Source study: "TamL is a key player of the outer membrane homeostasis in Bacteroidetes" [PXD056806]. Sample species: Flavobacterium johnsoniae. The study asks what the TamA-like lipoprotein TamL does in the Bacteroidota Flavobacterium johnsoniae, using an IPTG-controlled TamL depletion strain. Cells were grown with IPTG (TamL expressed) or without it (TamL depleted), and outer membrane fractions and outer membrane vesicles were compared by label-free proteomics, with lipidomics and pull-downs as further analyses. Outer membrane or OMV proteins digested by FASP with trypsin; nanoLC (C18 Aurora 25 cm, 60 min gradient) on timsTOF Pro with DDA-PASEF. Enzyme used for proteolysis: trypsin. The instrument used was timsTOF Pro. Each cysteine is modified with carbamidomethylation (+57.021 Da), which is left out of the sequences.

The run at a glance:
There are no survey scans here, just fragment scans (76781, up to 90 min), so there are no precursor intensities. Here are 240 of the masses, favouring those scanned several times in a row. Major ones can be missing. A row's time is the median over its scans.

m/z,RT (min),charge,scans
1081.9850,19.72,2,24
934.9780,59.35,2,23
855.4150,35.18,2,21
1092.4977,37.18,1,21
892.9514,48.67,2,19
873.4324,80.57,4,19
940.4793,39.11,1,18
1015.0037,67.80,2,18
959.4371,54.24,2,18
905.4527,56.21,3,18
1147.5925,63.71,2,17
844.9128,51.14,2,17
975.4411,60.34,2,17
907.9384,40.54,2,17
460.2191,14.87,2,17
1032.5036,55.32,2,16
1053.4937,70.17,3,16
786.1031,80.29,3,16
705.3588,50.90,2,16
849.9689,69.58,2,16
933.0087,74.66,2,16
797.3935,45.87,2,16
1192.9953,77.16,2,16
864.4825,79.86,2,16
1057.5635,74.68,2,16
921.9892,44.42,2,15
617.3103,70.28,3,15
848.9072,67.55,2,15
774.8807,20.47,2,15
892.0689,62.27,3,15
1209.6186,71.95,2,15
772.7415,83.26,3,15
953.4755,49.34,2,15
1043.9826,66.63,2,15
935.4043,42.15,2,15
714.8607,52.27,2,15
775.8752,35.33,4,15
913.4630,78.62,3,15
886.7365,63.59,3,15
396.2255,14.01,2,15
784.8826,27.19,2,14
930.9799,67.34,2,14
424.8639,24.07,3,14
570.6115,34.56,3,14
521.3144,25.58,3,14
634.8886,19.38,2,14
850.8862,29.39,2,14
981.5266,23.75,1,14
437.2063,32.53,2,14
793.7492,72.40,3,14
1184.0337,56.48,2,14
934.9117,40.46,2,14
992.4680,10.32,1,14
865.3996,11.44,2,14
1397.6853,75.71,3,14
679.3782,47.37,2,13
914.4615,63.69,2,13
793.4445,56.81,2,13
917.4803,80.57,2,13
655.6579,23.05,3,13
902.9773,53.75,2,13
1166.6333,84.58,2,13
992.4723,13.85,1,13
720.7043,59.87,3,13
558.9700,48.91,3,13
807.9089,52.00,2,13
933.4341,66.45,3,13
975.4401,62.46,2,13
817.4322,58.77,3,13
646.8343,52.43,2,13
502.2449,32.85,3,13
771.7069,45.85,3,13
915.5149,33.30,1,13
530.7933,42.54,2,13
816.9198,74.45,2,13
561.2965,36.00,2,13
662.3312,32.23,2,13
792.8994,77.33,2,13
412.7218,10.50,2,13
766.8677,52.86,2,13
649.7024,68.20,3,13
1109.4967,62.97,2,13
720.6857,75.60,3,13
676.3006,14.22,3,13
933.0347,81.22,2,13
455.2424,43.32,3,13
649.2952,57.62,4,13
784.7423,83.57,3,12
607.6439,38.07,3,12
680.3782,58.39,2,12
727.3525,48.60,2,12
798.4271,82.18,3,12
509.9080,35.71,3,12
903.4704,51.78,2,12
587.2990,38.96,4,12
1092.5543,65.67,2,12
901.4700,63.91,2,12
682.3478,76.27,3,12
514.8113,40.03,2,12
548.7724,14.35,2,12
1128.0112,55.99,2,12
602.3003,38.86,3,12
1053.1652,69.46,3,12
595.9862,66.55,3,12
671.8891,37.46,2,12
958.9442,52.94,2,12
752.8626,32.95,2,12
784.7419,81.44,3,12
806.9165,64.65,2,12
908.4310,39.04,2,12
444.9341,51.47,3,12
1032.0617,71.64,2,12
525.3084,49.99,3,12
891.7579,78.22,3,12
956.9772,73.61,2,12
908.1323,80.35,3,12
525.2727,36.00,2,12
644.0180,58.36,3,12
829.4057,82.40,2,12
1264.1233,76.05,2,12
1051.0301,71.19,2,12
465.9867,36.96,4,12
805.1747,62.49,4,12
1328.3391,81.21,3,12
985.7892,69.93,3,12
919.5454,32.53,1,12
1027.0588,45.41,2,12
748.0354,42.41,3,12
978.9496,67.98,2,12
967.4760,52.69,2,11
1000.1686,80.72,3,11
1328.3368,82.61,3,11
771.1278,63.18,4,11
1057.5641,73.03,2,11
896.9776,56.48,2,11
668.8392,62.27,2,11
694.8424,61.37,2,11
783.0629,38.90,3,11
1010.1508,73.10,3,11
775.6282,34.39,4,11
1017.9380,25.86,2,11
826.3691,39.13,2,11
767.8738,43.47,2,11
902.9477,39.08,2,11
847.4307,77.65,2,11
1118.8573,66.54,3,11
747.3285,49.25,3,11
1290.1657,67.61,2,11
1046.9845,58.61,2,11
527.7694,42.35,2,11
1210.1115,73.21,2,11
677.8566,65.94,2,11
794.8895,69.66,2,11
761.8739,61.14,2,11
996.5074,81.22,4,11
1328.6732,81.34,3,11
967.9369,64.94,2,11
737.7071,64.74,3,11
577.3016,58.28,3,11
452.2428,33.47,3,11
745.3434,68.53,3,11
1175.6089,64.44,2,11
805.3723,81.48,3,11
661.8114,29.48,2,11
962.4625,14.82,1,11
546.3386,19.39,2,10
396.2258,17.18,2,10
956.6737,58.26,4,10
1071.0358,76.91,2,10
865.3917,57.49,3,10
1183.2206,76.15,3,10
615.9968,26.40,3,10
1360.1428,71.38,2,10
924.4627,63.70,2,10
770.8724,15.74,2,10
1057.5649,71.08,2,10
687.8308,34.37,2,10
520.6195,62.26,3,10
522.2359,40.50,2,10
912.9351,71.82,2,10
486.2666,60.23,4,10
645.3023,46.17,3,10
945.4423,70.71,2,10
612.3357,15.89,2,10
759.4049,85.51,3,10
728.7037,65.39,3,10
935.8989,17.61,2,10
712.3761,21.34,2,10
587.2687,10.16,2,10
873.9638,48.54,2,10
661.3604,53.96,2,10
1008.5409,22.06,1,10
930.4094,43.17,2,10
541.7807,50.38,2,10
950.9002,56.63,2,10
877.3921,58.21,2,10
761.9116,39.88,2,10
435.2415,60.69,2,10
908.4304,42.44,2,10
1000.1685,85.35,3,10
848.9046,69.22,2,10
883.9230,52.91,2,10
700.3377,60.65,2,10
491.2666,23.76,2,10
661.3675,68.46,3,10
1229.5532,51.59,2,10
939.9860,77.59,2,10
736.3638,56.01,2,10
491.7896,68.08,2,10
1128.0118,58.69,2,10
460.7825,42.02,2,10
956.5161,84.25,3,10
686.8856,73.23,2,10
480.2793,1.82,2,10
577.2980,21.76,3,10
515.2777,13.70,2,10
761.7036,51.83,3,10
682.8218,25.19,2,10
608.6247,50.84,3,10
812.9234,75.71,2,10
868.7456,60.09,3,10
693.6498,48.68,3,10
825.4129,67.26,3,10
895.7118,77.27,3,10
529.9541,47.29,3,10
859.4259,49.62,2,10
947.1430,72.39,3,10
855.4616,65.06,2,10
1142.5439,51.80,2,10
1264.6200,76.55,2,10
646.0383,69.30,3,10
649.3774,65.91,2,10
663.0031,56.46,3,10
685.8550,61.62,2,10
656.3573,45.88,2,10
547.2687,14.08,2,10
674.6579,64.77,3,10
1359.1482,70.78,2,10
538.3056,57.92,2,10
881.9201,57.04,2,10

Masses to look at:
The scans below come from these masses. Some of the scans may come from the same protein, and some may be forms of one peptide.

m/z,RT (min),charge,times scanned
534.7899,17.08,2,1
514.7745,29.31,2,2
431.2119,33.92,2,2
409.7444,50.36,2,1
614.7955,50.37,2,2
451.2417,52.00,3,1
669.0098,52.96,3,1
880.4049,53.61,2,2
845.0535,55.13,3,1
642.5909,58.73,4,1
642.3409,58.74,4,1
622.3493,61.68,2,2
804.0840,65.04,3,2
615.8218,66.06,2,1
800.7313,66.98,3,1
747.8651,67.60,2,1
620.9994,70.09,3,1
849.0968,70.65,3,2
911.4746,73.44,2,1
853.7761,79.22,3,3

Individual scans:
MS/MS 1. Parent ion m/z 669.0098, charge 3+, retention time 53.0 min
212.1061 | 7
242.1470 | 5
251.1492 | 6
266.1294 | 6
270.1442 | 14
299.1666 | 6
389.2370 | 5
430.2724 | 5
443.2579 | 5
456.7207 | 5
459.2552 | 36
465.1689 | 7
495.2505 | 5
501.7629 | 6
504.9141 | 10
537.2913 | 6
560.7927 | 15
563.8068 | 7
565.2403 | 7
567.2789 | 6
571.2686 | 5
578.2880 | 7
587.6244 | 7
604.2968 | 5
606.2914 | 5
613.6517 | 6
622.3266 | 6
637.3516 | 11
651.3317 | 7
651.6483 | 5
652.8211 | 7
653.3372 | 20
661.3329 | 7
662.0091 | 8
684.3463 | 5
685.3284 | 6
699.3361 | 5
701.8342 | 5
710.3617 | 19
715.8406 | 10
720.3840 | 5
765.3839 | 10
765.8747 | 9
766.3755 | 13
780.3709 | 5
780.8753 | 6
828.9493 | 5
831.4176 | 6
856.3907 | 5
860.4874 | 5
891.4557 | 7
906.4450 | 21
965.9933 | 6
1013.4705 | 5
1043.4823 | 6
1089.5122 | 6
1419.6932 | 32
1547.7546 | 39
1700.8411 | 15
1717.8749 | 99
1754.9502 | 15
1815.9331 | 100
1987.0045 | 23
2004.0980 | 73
Annotation: {"internal IH": 251.1492, "b3-H2O": 270.1442, "y4": 459.2552, "y8-NH3²⁺": 501.7629, "y9²⁺": 560.7927, "y5": 622.3266, "y11²⁺": 653.3372, "y12-NH3²⁺": 701.8342, "y12²⁺": 710.3617, "b14-NH3²⁺": 765.3839, "y13-NH3²⁺": 765.8747, "y13-NH3²⁺ M+1": 766.3755, "y7": 906.4450, "y12": 1419.6932, "y13": 1547.7546, "y15-NH3": 1700.8411, "y15": 1717.8749}
Suggested sequence: STVGLQNGQTIHFYPTNK (prob. 0.90)

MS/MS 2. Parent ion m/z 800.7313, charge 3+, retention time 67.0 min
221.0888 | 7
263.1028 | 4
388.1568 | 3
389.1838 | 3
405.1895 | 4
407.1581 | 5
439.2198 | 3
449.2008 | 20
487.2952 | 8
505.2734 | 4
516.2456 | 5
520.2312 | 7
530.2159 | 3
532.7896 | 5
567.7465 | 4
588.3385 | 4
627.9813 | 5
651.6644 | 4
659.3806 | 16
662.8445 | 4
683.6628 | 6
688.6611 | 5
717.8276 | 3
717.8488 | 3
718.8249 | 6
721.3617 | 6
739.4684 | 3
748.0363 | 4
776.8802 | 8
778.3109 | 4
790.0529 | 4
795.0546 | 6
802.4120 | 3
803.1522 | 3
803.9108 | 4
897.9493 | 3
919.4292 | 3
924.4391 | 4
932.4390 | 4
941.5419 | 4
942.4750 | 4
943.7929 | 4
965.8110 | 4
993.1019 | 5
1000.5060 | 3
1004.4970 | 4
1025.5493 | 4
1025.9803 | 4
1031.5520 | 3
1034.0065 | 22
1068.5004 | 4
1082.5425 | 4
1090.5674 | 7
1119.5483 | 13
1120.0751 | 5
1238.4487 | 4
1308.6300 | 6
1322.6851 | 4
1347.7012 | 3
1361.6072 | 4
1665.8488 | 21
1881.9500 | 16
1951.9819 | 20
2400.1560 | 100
Annotation: {"b2": 221.0888, "b4": 449.2008, "y4": 487.2952, "b5": 520.2312, "y9²⁺": 532.7896, "y5": 588.3385, "y6": 659.3806, "y12-NH3²⁺": 717.8488, "y13²⁺": 776.8802, "precursor-NH3³⁺": 795.0546, "b9-NH3": 932.4390, "y18²⁺": 1034.0065, "y11": 1322.6851, "y14": 1665.8488, "y17": 1951.9819, "precursor": 2400.1560}
Suggested sequence: YGIDASQLTEEEYNKATAQLR (prob. 0.99)

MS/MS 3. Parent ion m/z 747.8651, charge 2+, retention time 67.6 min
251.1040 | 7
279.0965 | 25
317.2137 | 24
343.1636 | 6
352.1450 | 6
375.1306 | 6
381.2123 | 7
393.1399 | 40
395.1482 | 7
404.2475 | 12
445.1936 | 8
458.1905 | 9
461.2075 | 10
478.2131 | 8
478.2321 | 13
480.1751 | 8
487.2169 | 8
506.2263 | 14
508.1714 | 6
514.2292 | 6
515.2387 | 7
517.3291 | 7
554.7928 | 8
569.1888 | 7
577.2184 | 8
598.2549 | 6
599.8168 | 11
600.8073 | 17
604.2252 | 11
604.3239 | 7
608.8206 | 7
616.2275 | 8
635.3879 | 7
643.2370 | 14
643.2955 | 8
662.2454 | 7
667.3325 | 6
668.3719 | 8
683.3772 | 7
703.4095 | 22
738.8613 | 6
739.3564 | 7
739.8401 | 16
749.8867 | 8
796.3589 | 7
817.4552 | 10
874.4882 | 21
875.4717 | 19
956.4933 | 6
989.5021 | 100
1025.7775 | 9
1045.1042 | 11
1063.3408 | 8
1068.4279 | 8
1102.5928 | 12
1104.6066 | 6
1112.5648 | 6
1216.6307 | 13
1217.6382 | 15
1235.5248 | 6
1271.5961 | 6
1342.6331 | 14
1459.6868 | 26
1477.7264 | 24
Annotation: {"a2": 251.1040, "b2": 279.0965, "y3": 317.2137, "b3-H2O": 375.1306, "b3": 393.1399, "y4": 404.2475, "internal DNLD": 458.1905, "a4": 478.2321, "b4": 506.2263, "y5": 517.3291, "y11-H2O²⁺": 599.8168, "b5-NH3": 604.2252, "y11²⁺": 608.8206, "y6": 703.4095, "precursor-H2O²⁺": 738.8613, "precursor-NH3²⁺": 739.3564, "y7": 817.4552, "y8": 874.4882, "y9": 989.5021, "y10": 1102.5928, "y11": 1216.6307, "y11 M+1": 1217.6382, "b11": 1235.5248}
Suggested sequence: YDNLDGNWISGIK (prob. 0.99)

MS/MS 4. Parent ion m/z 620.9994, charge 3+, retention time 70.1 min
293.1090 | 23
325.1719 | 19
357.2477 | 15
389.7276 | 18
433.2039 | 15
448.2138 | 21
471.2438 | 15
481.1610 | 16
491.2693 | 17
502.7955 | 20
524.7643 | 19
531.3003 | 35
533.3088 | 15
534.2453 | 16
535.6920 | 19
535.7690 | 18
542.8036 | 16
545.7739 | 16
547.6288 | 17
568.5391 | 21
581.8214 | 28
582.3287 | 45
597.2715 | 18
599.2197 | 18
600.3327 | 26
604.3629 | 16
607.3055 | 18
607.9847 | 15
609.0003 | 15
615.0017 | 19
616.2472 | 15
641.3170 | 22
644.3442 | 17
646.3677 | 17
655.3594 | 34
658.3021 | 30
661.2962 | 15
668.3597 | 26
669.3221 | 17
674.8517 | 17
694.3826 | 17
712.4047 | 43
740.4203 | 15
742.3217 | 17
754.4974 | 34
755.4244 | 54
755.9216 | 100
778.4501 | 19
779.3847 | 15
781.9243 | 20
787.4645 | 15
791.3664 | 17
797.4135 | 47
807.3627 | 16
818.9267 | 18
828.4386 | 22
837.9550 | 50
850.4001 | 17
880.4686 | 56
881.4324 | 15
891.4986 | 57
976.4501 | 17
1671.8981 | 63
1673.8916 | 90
Annotation: {"y3": 357.2477, "y9²⁺": 502.7955, "y10²⁺": 531.3003, "b5-H2O": 534.2453, "y11²⁺": 581.8214, "precursor-H2O³⁺": 615.0017, "y12-H2O²⁺": 646.3677, "y12²⁺": 655.3594, "y14²⁺": 755.4244, "y15-NH3²⁺": 828.4386, "y16²⁺": 880.4686, "y8": 891.4986}
Suggested sequence: TSYSLFTGLGGKEYPLK (prob. 0.99)

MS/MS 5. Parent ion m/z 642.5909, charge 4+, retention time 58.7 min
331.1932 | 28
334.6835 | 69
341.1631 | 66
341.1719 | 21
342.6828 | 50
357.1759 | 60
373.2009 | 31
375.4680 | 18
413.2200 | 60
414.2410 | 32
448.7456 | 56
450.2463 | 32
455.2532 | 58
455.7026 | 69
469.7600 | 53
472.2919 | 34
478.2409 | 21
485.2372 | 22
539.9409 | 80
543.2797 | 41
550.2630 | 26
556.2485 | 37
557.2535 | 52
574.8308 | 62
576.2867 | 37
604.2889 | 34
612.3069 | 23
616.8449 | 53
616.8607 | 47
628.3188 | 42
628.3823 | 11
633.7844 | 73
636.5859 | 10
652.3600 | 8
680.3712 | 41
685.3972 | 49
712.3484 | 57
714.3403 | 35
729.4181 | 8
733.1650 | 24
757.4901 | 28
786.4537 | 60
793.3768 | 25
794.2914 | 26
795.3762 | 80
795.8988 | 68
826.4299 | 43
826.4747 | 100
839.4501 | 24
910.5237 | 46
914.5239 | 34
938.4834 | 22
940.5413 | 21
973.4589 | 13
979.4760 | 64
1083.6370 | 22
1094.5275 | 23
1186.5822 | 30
Annotation: {"y7-NH3²⁺": 334.6835, "b7²⁺": 413.2200, "y9-H2O²⁺": 448.7456, "a4": 450.2463, "b12³⁺": 455.2532, "b8²⁺": 469.7600, "y4": 472.2919, "b4": 478.2409, "y11-NH3²⁺": 550.2630, "b10²⁺": 574.8308, "b11-NH3²⁺": 616.8449, "y6": 628.3823, "y7": 685.3972, "b6": 712.3484, "y8": 786.4537, "y12-NH3": 1186.5822}
Suggested sequence: RTGYPHLLPITNSDSQTGGVVPTR at M+1 (prob. 0.85) / none of these (prob. 0.15)

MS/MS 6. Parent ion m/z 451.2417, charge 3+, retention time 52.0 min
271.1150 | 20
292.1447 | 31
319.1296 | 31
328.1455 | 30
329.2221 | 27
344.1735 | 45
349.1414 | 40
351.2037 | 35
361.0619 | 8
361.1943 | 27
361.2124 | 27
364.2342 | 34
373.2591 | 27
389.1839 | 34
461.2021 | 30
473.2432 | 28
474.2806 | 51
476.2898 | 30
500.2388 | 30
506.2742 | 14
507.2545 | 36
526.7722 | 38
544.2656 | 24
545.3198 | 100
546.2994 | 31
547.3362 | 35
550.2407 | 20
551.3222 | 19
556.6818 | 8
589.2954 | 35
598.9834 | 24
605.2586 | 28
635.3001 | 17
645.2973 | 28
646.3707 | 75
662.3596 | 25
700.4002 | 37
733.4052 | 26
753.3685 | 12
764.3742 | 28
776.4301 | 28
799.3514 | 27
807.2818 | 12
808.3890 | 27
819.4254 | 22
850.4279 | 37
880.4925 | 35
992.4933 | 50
Annotation: {"y2-NH3": 344.1735, "y2": 361.1943, "y3": 474.2806, "y4": 545.3198, "b10²⁺": 589.2954, "b5": 635.3001, "y5": 646.3707, "y8-NH3": 992.4933}
Suggested sequence: KVDEYATALWR (prob. 0.98)

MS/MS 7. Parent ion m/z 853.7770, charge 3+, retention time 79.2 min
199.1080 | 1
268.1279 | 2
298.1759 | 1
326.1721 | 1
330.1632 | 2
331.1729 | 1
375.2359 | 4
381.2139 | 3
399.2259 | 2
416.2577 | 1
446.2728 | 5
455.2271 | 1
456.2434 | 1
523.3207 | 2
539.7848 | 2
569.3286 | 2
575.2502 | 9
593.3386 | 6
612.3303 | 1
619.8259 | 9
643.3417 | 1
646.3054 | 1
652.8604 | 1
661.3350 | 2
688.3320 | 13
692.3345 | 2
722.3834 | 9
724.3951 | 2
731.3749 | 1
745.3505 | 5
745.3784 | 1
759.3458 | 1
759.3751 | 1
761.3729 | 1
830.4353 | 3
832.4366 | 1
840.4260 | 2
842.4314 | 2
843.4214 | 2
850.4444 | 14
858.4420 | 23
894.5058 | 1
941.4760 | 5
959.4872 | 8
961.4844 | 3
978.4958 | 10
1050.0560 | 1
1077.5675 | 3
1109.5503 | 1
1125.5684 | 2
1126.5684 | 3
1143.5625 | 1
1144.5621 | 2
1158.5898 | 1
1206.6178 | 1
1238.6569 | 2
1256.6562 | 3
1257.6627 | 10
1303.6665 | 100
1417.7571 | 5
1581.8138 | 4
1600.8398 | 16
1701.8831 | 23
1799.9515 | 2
Annotation: no assignments
Suggested sequence: unknown

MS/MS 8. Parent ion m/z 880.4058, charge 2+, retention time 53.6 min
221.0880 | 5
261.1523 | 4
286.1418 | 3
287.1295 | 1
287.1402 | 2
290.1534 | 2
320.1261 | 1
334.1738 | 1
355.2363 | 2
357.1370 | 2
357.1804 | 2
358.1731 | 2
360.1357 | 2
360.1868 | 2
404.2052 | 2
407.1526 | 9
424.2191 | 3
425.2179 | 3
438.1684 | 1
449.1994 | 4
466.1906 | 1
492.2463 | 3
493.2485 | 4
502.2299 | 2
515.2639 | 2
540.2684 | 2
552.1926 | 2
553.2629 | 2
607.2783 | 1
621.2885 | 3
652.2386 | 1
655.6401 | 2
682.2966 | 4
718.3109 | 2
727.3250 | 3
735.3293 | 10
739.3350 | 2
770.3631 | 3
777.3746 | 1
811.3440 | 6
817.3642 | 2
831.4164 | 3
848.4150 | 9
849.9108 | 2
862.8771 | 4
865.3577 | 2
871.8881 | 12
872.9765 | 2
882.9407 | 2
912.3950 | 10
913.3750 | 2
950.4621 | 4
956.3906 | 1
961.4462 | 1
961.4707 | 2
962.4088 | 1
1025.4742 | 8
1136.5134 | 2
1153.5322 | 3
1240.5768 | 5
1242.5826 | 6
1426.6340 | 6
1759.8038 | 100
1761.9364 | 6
Against scan 2, the neutral mass is about 640.38 Da lighter. The peaks in common include scan 2's b2 and b4. Shifted by that mass: scan 2's y11 to 682.2966 (y5 here), y14 to 1025.4742 (y8 here).
Annotation: {"b2": 221.0880, "y2": 261.1523, "internal GID": 286.1418, "b3": 334.1738, "internal EYN": 407.1526, "y3": 424.2191, "b4": 449.1994, "b5-H2O": 502.2299, "y4": 553.2629, "b6": 607.2783, "y5": 682.2966, "b7-NH3": 718.3109, "b7": 735.3293, "y13²⁺": 770.3631, "y6": 811.3440, "b8": 848.4150, "precursor-NH3²⁺": 871.8881, "y7": 912.3950, "y8": 1025.4742, "y9-NH3": 1136.5134, "y9": 1153.5322, "y10": 1240.5768, "y12": 1426.6340, "precursor": 1759.8038}
Suggested sequence: YGIDASQLTEEEYNK (prob. 0.99)

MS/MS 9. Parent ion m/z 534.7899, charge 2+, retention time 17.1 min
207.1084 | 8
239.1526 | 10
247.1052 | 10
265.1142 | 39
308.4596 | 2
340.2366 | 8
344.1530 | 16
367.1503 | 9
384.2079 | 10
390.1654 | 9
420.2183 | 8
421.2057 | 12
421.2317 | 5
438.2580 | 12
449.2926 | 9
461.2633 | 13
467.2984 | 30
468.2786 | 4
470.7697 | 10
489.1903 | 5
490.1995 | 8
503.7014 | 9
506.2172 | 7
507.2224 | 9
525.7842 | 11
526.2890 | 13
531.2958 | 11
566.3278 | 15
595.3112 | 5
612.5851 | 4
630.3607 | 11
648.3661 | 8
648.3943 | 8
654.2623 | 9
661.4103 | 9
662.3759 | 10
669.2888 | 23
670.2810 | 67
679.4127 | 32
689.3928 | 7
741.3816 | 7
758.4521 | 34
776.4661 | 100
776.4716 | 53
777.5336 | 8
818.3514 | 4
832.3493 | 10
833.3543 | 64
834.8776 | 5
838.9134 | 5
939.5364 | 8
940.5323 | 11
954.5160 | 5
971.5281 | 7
Annotation: {"b3": 390.1654, "y3-NH3": 421.2057, "internal PLKQ": 467.2984, "precursor-H2O²⁺": 525.7842, "precursor-H2O²⁺ M+1": 526.2890, "y4": 566.3278, "internal PLKQY": 630.3607, "y5": 679.4127, "y6": 776.4661, "y7": 939.5364}
Suggested sequence: EYPLKQYK (prob. 0.98)

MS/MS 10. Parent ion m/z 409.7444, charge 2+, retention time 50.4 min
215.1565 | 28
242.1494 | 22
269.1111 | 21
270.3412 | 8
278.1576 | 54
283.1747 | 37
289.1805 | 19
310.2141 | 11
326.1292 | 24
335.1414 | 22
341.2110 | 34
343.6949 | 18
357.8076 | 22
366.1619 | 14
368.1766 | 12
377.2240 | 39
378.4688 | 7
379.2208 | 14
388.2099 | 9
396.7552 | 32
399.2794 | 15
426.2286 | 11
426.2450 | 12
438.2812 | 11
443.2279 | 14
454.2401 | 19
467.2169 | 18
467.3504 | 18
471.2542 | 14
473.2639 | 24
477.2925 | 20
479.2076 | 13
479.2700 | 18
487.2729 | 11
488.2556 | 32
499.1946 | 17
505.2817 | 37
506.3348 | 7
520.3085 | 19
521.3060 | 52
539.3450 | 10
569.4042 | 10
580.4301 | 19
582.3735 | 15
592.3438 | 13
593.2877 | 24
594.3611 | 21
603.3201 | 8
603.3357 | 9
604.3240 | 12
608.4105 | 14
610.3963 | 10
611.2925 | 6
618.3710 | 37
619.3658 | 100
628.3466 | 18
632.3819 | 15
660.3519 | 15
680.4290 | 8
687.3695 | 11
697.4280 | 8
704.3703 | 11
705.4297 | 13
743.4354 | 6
Annotation: {"y2": 278.1576, "y3": 377.2240, "y4-H2O": 487.2729, "y4-NH3": 488.2556, "y4": 505.2817, "y5": 618.3710}
Suggested sequence: SLLQVMK (prob. 0.98)

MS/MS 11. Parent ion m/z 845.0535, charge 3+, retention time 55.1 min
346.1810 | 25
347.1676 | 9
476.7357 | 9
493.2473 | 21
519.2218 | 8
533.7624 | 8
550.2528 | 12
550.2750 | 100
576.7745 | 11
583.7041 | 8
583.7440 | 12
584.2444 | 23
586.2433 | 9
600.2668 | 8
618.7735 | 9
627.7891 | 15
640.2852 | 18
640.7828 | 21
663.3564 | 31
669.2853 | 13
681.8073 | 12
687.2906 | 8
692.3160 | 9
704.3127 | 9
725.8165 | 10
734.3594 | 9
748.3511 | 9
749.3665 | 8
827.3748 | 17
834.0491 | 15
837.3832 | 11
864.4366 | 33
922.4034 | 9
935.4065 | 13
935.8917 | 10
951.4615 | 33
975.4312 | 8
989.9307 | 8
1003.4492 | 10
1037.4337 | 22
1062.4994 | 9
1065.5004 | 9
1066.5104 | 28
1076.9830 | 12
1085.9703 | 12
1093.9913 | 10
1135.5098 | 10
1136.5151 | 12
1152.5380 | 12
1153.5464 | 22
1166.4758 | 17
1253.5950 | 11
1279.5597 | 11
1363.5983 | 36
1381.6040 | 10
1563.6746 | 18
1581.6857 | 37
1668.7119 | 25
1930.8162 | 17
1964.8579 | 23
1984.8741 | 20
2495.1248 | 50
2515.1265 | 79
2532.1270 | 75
Annotation: no assignments
Suggested sequence: unknown
Seems to contain ions of: YVFHNSSSDELTSNSNSLGFGNR, charge 3, m/z 844.72; its peaks: y3 346.1810, y5 550.2750, y6 663.3564, y8 864.4366, b8 922.4034, y9 951.4615, b9 1037.4337, y10 1065.5004, y11 1152.5380, b10 1166.4758, y12 1253.5950, b11 1279.5597, b14 1581.6857, b15 1668.7119

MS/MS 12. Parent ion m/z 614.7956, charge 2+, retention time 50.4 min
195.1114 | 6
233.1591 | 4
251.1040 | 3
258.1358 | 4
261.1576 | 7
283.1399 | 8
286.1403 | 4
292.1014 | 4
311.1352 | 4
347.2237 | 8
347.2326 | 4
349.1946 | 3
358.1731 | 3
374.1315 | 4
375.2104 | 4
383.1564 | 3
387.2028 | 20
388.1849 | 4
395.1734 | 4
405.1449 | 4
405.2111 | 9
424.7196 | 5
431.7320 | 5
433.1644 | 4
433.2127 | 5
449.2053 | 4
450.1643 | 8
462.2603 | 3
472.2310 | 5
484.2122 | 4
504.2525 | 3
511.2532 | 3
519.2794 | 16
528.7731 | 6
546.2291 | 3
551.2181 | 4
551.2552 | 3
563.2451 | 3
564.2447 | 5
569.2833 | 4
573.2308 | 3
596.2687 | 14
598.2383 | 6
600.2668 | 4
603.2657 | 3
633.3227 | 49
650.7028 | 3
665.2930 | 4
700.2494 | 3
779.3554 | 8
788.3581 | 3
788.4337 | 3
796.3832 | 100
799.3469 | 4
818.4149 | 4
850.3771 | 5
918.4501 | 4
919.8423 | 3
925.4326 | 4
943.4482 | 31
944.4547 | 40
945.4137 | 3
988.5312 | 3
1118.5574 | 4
Annotation: {"b3": 286.1403, "y3": 347.2326, "a4": 405.2111, "b4": 433.2127, "internal YNGD": 450.1643, "y4": 462.2603, "y8²⁺": 472.2310, "y5": 519.2794, "y9²⁺": 528.7731, "b5": 596.2687, "y6": 633.3227, "y7-NH3": 779.3554, "y7": 796.3832, "y8-H2O": 925.4326, "y8": 943.4482}
Suggested sequence: GDLFYNGDISK (prob. 0.99)

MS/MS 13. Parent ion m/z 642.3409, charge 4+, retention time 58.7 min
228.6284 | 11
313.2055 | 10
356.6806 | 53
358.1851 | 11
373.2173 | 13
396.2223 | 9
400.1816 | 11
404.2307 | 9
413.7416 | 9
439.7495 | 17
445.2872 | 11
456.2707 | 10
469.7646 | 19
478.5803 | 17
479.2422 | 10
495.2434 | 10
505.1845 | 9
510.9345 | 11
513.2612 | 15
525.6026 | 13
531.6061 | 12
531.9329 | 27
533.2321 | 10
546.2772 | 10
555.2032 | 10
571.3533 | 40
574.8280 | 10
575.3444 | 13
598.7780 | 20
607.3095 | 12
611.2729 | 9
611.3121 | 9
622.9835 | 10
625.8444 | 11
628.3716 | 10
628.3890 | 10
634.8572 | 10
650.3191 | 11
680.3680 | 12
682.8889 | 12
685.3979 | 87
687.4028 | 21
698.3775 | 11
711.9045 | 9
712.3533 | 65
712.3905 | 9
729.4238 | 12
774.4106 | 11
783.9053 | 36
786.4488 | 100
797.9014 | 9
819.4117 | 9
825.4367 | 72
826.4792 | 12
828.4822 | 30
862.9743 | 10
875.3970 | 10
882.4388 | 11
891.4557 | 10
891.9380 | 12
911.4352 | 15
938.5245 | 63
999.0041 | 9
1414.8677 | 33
Annotation: {"b6²⁺": 356.6806, "y3": 373.2173, "b8²⁺": 469.7646, "y5": 571.3533, "b10²⁺": 574.8280, "y6": 628.3716, "y13-H2O²⁺": 650.3191, "y7": 685.3979, "b6": 712.3533, "b14-H2O²⁺": 774.4106, "y8": 786.4488, "b7": 825.4367, "b16-NH3²⁺": 882.4388, "b8": 938.5245}
Suggested sequence: RTGYPHLLPITNSDSQTGGVVPTR (prob. 0.90)

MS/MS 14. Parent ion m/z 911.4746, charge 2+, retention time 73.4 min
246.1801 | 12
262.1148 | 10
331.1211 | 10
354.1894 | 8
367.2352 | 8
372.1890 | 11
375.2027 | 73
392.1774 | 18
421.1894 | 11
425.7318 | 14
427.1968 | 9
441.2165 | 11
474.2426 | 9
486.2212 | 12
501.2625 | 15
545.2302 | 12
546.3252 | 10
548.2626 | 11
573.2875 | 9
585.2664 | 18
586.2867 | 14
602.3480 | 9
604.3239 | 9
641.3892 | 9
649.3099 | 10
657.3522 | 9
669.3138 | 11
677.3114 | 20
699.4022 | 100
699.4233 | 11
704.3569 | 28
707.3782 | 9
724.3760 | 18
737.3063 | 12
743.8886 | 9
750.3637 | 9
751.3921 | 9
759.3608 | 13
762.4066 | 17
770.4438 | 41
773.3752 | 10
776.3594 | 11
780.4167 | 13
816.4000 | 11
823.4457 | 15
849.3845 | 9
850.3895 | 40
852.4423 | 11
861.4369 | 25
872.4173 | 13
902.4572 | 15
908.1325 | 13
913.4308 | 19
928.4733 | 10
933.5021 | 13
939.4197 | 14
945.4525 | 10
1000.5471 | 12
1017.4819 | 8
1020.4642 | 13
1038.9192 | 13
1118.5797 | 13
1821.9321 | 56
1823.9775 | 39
Annotation: {"y2": 246.1801, "b3": 375.2027, "b5-NH3": 586.2867, "y6": 602.3480, "y7": 699.4022, "b6": 704.3569, "y14²⁺": 724.3760, "y8": 770.4438, "b8-NH3": 872.4173, "precursor-H2O²⁺": 902.4572, "y9": 933.5021, "y11": 1118.5797, "precursor": 1821.9321}
Suggested sequence: IFNLDTNAYAPGALDVK (prob. 0.90)

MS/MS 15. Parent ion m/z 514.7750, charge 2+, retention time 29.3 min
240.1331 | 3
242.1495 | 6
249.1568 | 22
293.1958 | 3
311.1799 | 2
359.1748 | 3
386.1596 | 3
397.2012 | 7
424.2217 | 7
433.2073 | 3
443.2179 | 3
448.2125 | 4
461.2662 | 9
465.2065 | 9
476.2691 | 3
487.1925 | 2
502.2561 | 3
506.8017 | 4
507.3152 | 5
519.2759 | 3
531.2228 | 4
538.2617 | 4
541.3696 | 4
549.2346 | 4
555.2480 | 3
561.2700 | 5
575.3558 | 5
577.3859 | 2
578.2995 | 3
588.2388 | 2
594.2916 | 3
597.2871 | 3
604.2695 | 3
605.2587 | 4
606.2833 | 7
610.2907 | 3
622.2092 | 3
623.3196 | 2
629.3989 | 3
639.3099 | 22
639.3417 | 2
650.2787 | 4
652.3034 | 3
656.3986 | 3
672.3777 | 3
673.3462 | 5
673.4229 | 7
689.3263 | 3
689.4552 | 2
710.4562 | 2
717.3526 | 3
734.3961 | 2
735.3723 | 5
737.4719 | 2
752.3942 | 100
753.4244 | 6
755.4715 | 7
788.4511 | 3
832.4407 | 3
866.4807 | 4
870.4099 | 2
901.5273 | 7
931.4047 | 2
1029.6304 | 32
Annotation: {"a2": 249.1568, "y3": 424.2217, "y4": 538.2617, "y5": 639.3099, "y6-H2O": 734.3961, "y6-NH3": 735.3723, "y6": 752.3942}
Suggested sequence: YIITNNYK (prob. 0.99)

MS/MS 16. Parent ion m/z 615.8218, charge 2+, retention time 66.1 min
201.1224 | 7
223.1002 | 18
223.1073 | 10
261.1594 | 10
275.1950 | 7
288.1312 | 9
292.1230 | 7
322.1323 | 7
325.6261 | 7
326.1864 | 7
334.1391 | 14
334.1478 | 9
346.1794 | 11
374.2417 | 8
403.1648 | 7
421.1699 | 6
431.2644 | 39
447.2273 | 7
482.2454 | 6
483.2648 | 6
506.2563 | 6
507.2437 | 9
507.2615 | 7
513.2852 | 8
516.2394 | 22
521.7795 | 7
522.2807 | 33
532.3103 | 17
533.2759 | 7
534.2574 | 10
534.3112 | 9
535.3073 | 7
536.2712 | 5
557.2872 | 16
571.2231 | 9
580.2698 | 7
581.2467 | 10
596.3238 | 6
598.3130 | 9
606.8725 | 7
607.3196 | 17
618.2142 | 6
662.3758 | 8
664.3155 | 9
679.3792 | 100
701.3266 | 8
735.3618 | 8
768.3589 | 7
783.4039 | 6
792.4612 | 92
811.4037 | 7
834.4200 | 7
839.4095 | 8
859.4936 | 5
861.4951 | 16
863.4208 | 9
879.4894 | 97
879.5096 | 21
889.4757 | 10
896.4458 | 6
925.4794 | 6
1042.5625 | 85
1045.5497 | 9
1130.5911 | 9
Annotation: {"internal SL": 201.1224, "y3": 261.1594, "b3-H2O": 334.1391, "y4": 374.2417, "b4-H2O": 421.1699, "y5": 431.2644, "y10²⁺": 521.7795, "y6": 532.3103, "b5-H2O": 534.2574, "precursor-NH3²⁺": 607.3196, "y7": 679.3792, "y8": 792.4612, "b8-H2O": 839.4095, "y9-H2O": 861.4951, "y9": 879.4894, "y10": 1042.5625}
Suggested sequence: TSYSLFTGLGGK (prob. 0.99)

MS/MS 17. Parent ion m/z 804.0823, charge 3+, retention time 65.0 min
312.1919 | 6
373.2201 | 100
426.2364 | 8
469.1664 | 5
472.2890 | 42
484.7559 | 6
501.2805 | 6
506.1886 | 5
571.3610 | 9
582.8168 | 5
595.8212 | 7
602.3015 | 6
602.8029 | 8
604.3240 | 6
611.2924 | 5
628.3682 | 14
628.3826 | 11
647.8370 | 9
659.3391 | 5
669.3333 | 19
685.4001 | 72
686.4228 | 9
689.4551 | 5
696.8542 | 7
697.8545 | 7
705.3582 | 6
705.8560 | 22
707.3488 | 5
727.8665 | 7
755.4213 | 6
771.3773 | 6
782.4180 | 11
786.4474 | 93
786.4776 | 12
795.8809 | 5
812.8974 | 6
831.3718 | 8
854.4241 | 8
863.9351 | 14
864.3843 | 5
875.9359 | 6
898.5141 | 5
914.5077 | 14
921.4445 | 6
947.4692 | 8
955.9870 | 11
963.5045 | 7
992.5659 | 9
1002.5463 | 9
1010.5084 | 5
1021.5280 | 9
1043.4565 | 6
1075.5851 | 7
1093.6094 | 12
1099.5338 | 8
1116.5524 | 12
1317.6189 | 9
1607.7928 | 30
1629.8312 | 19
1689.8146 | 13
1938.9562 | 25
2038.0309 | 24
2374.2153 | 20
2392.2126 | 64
Against scan 13, the neutral mass is about 156.11 Da lighter. The peaks in common include scan 13's y3, y5, y6, y7 and y8. Moved by the same mass: that scan's b7 to 669.3333 (b6 here), b8 to 782.4180 (b7 here).
Annotation: {"internal PIT": 312.1919, "y3": 373.2201, "internal PITN": 426.2364, "y4": 472.2890, "y10²⁺": 501.2805, "y5": 571.3610, "b11-NH3²⁺": 595.8212, "y12²⁺": 602.3015, "y12²⁺ M+1": 602.8029, "b11²⁺": 604.3240, "y6": 628.3826, "b12²⁺": 647.8370, "b6": 669.3333, "y7": 685.4001, "b13-NH3²⁺": 696.8542, "b13²⁺": 705.3582, "b7": 782.4180, "y8": 786.4474, "b15²⁺": 812.8974, "b16-H2O²⁺": 854.4241, "y9": 914.5077, "b9": 992.5659, "b20-H2O²⁺": 1010.5084, "b10-H2O": 1075.5851, "b10": 1093.6094, "y11-NH3": 1099.5338, "y11": 1116.5524, "y13": 1317.6189, "b15-NH3": 1607.7928, "b19": 1938.9562, "b20": 2038.0309}
Suggested sequence: TGYPHLLPITNSDSQTGGVVPTR (prob. 0.99)

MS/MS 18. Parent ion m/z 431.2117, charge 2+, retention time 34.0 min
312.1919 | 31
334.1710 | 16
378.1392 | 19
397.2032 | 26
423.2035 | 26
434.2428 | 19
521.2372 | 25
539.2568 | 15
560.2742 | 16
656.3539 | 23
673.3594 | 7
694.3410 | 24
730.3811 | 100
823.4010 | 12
Annotation: {"y3": 397.2032, "y4": 560.2742, "y5": 673.3594, "y6": 730.3811}
Suggested sequence: MGLYSYK (prob. 0.99)

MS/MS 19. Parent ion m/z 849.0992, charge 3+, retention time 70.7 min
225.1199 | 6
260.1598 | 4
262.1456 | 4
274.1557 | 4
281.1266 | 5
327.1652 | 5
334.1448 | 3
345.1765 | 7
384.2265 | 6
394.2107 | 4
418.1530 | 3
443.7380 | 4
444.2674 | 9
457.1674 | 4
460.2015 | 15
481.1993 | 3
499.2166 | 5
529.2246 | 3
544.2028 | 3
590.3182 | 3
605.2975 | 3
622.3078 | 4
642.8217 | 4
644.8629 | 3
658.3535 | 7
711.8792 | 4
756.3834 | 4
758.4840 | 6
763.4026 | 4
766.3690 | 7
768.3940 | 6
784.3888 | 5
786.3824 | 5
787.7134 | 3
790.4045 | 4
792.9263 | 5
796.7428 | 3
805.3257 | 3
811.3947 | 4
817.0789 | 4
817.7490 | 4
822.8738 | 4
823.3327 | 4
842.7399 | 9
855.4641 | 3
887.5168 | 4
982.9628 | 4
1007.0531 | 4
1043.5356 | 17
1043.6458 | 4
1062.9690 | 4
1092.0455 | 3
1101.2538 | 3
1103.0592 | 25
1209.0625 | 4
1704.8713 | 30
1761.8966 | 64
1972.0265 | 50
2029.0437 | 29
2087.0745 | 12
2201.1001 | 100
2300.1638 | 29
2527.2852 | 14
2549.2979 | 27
Annotation: {"b4-H2O": 327.1652, "b4": 345.1765, "y8²⁺": 444.2674, "b5": 460.2015, "b6-H2O": 499.2166, "y10²⁺": 590.3182, "a9": 756.3834, "b9-H2O": 766.3690, "b9": 784.3888, "y8": 887.5168, "y20²⁺": 1043.5356, "y21-H2O²⁺": 1092.0455, "y15": 1704.8713, "y16": 1761.8966, "y18": 1972.0265, "y19": 2029.0437, "y21": 2201.1001, "y22": 2300.1638}
Suggested sequence: TGSVN[+0.9840]GGPIGPGEELYEGVRPGVFR (prob. 0.90)

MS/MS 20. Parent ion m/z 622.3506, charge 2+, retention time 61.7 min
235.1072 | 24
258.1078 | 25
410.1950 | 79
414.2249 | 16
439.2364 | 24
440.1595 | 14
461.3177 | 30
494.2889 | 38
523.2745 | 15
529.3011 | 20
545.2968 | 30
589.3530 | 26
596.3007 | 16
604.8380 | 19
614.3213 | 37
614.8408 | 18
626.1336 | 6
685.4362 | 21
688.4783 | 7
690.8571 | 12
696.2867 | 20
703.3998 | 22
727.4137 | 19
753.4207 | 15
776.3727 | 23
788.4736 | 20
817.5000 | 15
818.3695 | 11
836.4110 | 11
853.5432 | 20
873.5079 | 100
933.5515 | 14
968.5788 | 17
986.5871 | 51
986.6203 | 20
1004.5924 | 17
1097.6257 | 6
Annotation: no assignments
Suggested sequence: no confident match

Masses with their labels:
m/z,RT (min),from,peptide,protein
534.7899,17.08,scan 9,EYPLKQYK,Ferredoxin subunit of nitrite reductase or a ring-hydroxylating dioxygenase (A0A1M5GBM2)
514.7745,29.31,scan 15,YIITNNYK,DUF2723 domain-containing protein (A0A1M6RAS5)
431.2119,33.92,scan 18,MGLYSYK,Na+/proline symporter (A0A1M5J4D0)
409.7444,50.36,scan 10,SLLQVMK,DUF2723 domain-containing protein (A0A1M6RAS5)
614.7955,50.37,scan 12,GDLFYNGDISK,Starch-binding associating with outer membrane (A0A1M5IBU1)
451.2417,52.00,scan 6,KVDEYATALWR,Starch-binding associating with outer membrane (A0A1M5IBU1)
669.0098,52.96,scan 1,STVGLQNGQTIHFYPTNK,DUF2723 domain-containing protein (A0A1M6RAS5)
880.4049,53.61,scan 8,YGIDASQLTEEEYNK,DUF2723 domain-containing protein (A0A1M6RAS5)
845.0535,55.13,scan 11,unassigned,-
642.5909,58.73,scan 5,RTGYPHLLPITNSDSQTGGVVPTR at M+1,Starch-binding associating with outer membrane (A0A1M5IBU1)
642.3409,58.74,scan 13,RTGYPHLLPITNSDSQTGGVVPTR,Starch-binding associating with outer membrane (A0A1M5IBU1)
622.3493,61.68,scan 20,unassigned,-
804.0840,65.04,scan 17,TGYPHLLPITNSDSQTGGVVPTR,Starch-binding associating with outer membrane (A0A1M5IBU1)
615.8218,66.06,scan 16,TSYSLFTGLGGK,Ferredoxin subunit of nitrite reductase or a ring-hydroxylating dioxygenase (A0A1M5GBM2)
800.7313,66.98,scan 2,YGIDASQLTEEEYNKATAQLR,DUF2723 domain-containing protein (A0A1M6RAS5)
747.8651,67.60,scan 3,YDNLDGNWISGIK,DUF2723 domain-containing protein (A0A1M6RAS5)
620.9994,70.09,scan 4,TSYSLFTGLGGKEYPLK,Ferredoxin subunit of nitrite reductase or a ring-hydroxylating dioxygenase (A0A1M5GBM2)
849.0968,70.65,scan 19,TGSVN[+0.9840]GGPIGPGEELYEGVRPGVFR,Starch-binding associating with outer membrane (A0A1M5IBU1)
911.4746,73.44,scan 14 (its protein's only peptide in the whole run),IFNLDTNAYAPGALDVK,Alkylhydroperoxidase (A0A1J7BWY4) (rests on one peptide)
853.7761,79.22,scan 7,unassigned,-

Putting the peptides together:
- Scans 1, 2, 3, 8, 10 and 15: 6 peptides of DUF2723 domain-containing protein (SAMN05444388_101302, A0A1M6RAS5). These scans cover residues 380-387, 439-459, 536-548, 801-818 and 1057-1063 of its 1093 residues.
- Scans 4, 9 and 16: 3 peptides of Ferredoxin subunit of nitrite reductase or a ring-hydroxylating dioxygenase (SAMN05444388_101341, A0A1M5GBM2). These scans cover residues 106-125 of its 137 residues.
- Scans 5, 6, 12, 13, 17 and 19: 5 peptides of Starch-binding associating with outer membrane (SAMN05444388_10230, A0A1M5IBU1). These scans cover residues 85-95, 191-201, 305-329 and 445-468 of its 505 residues.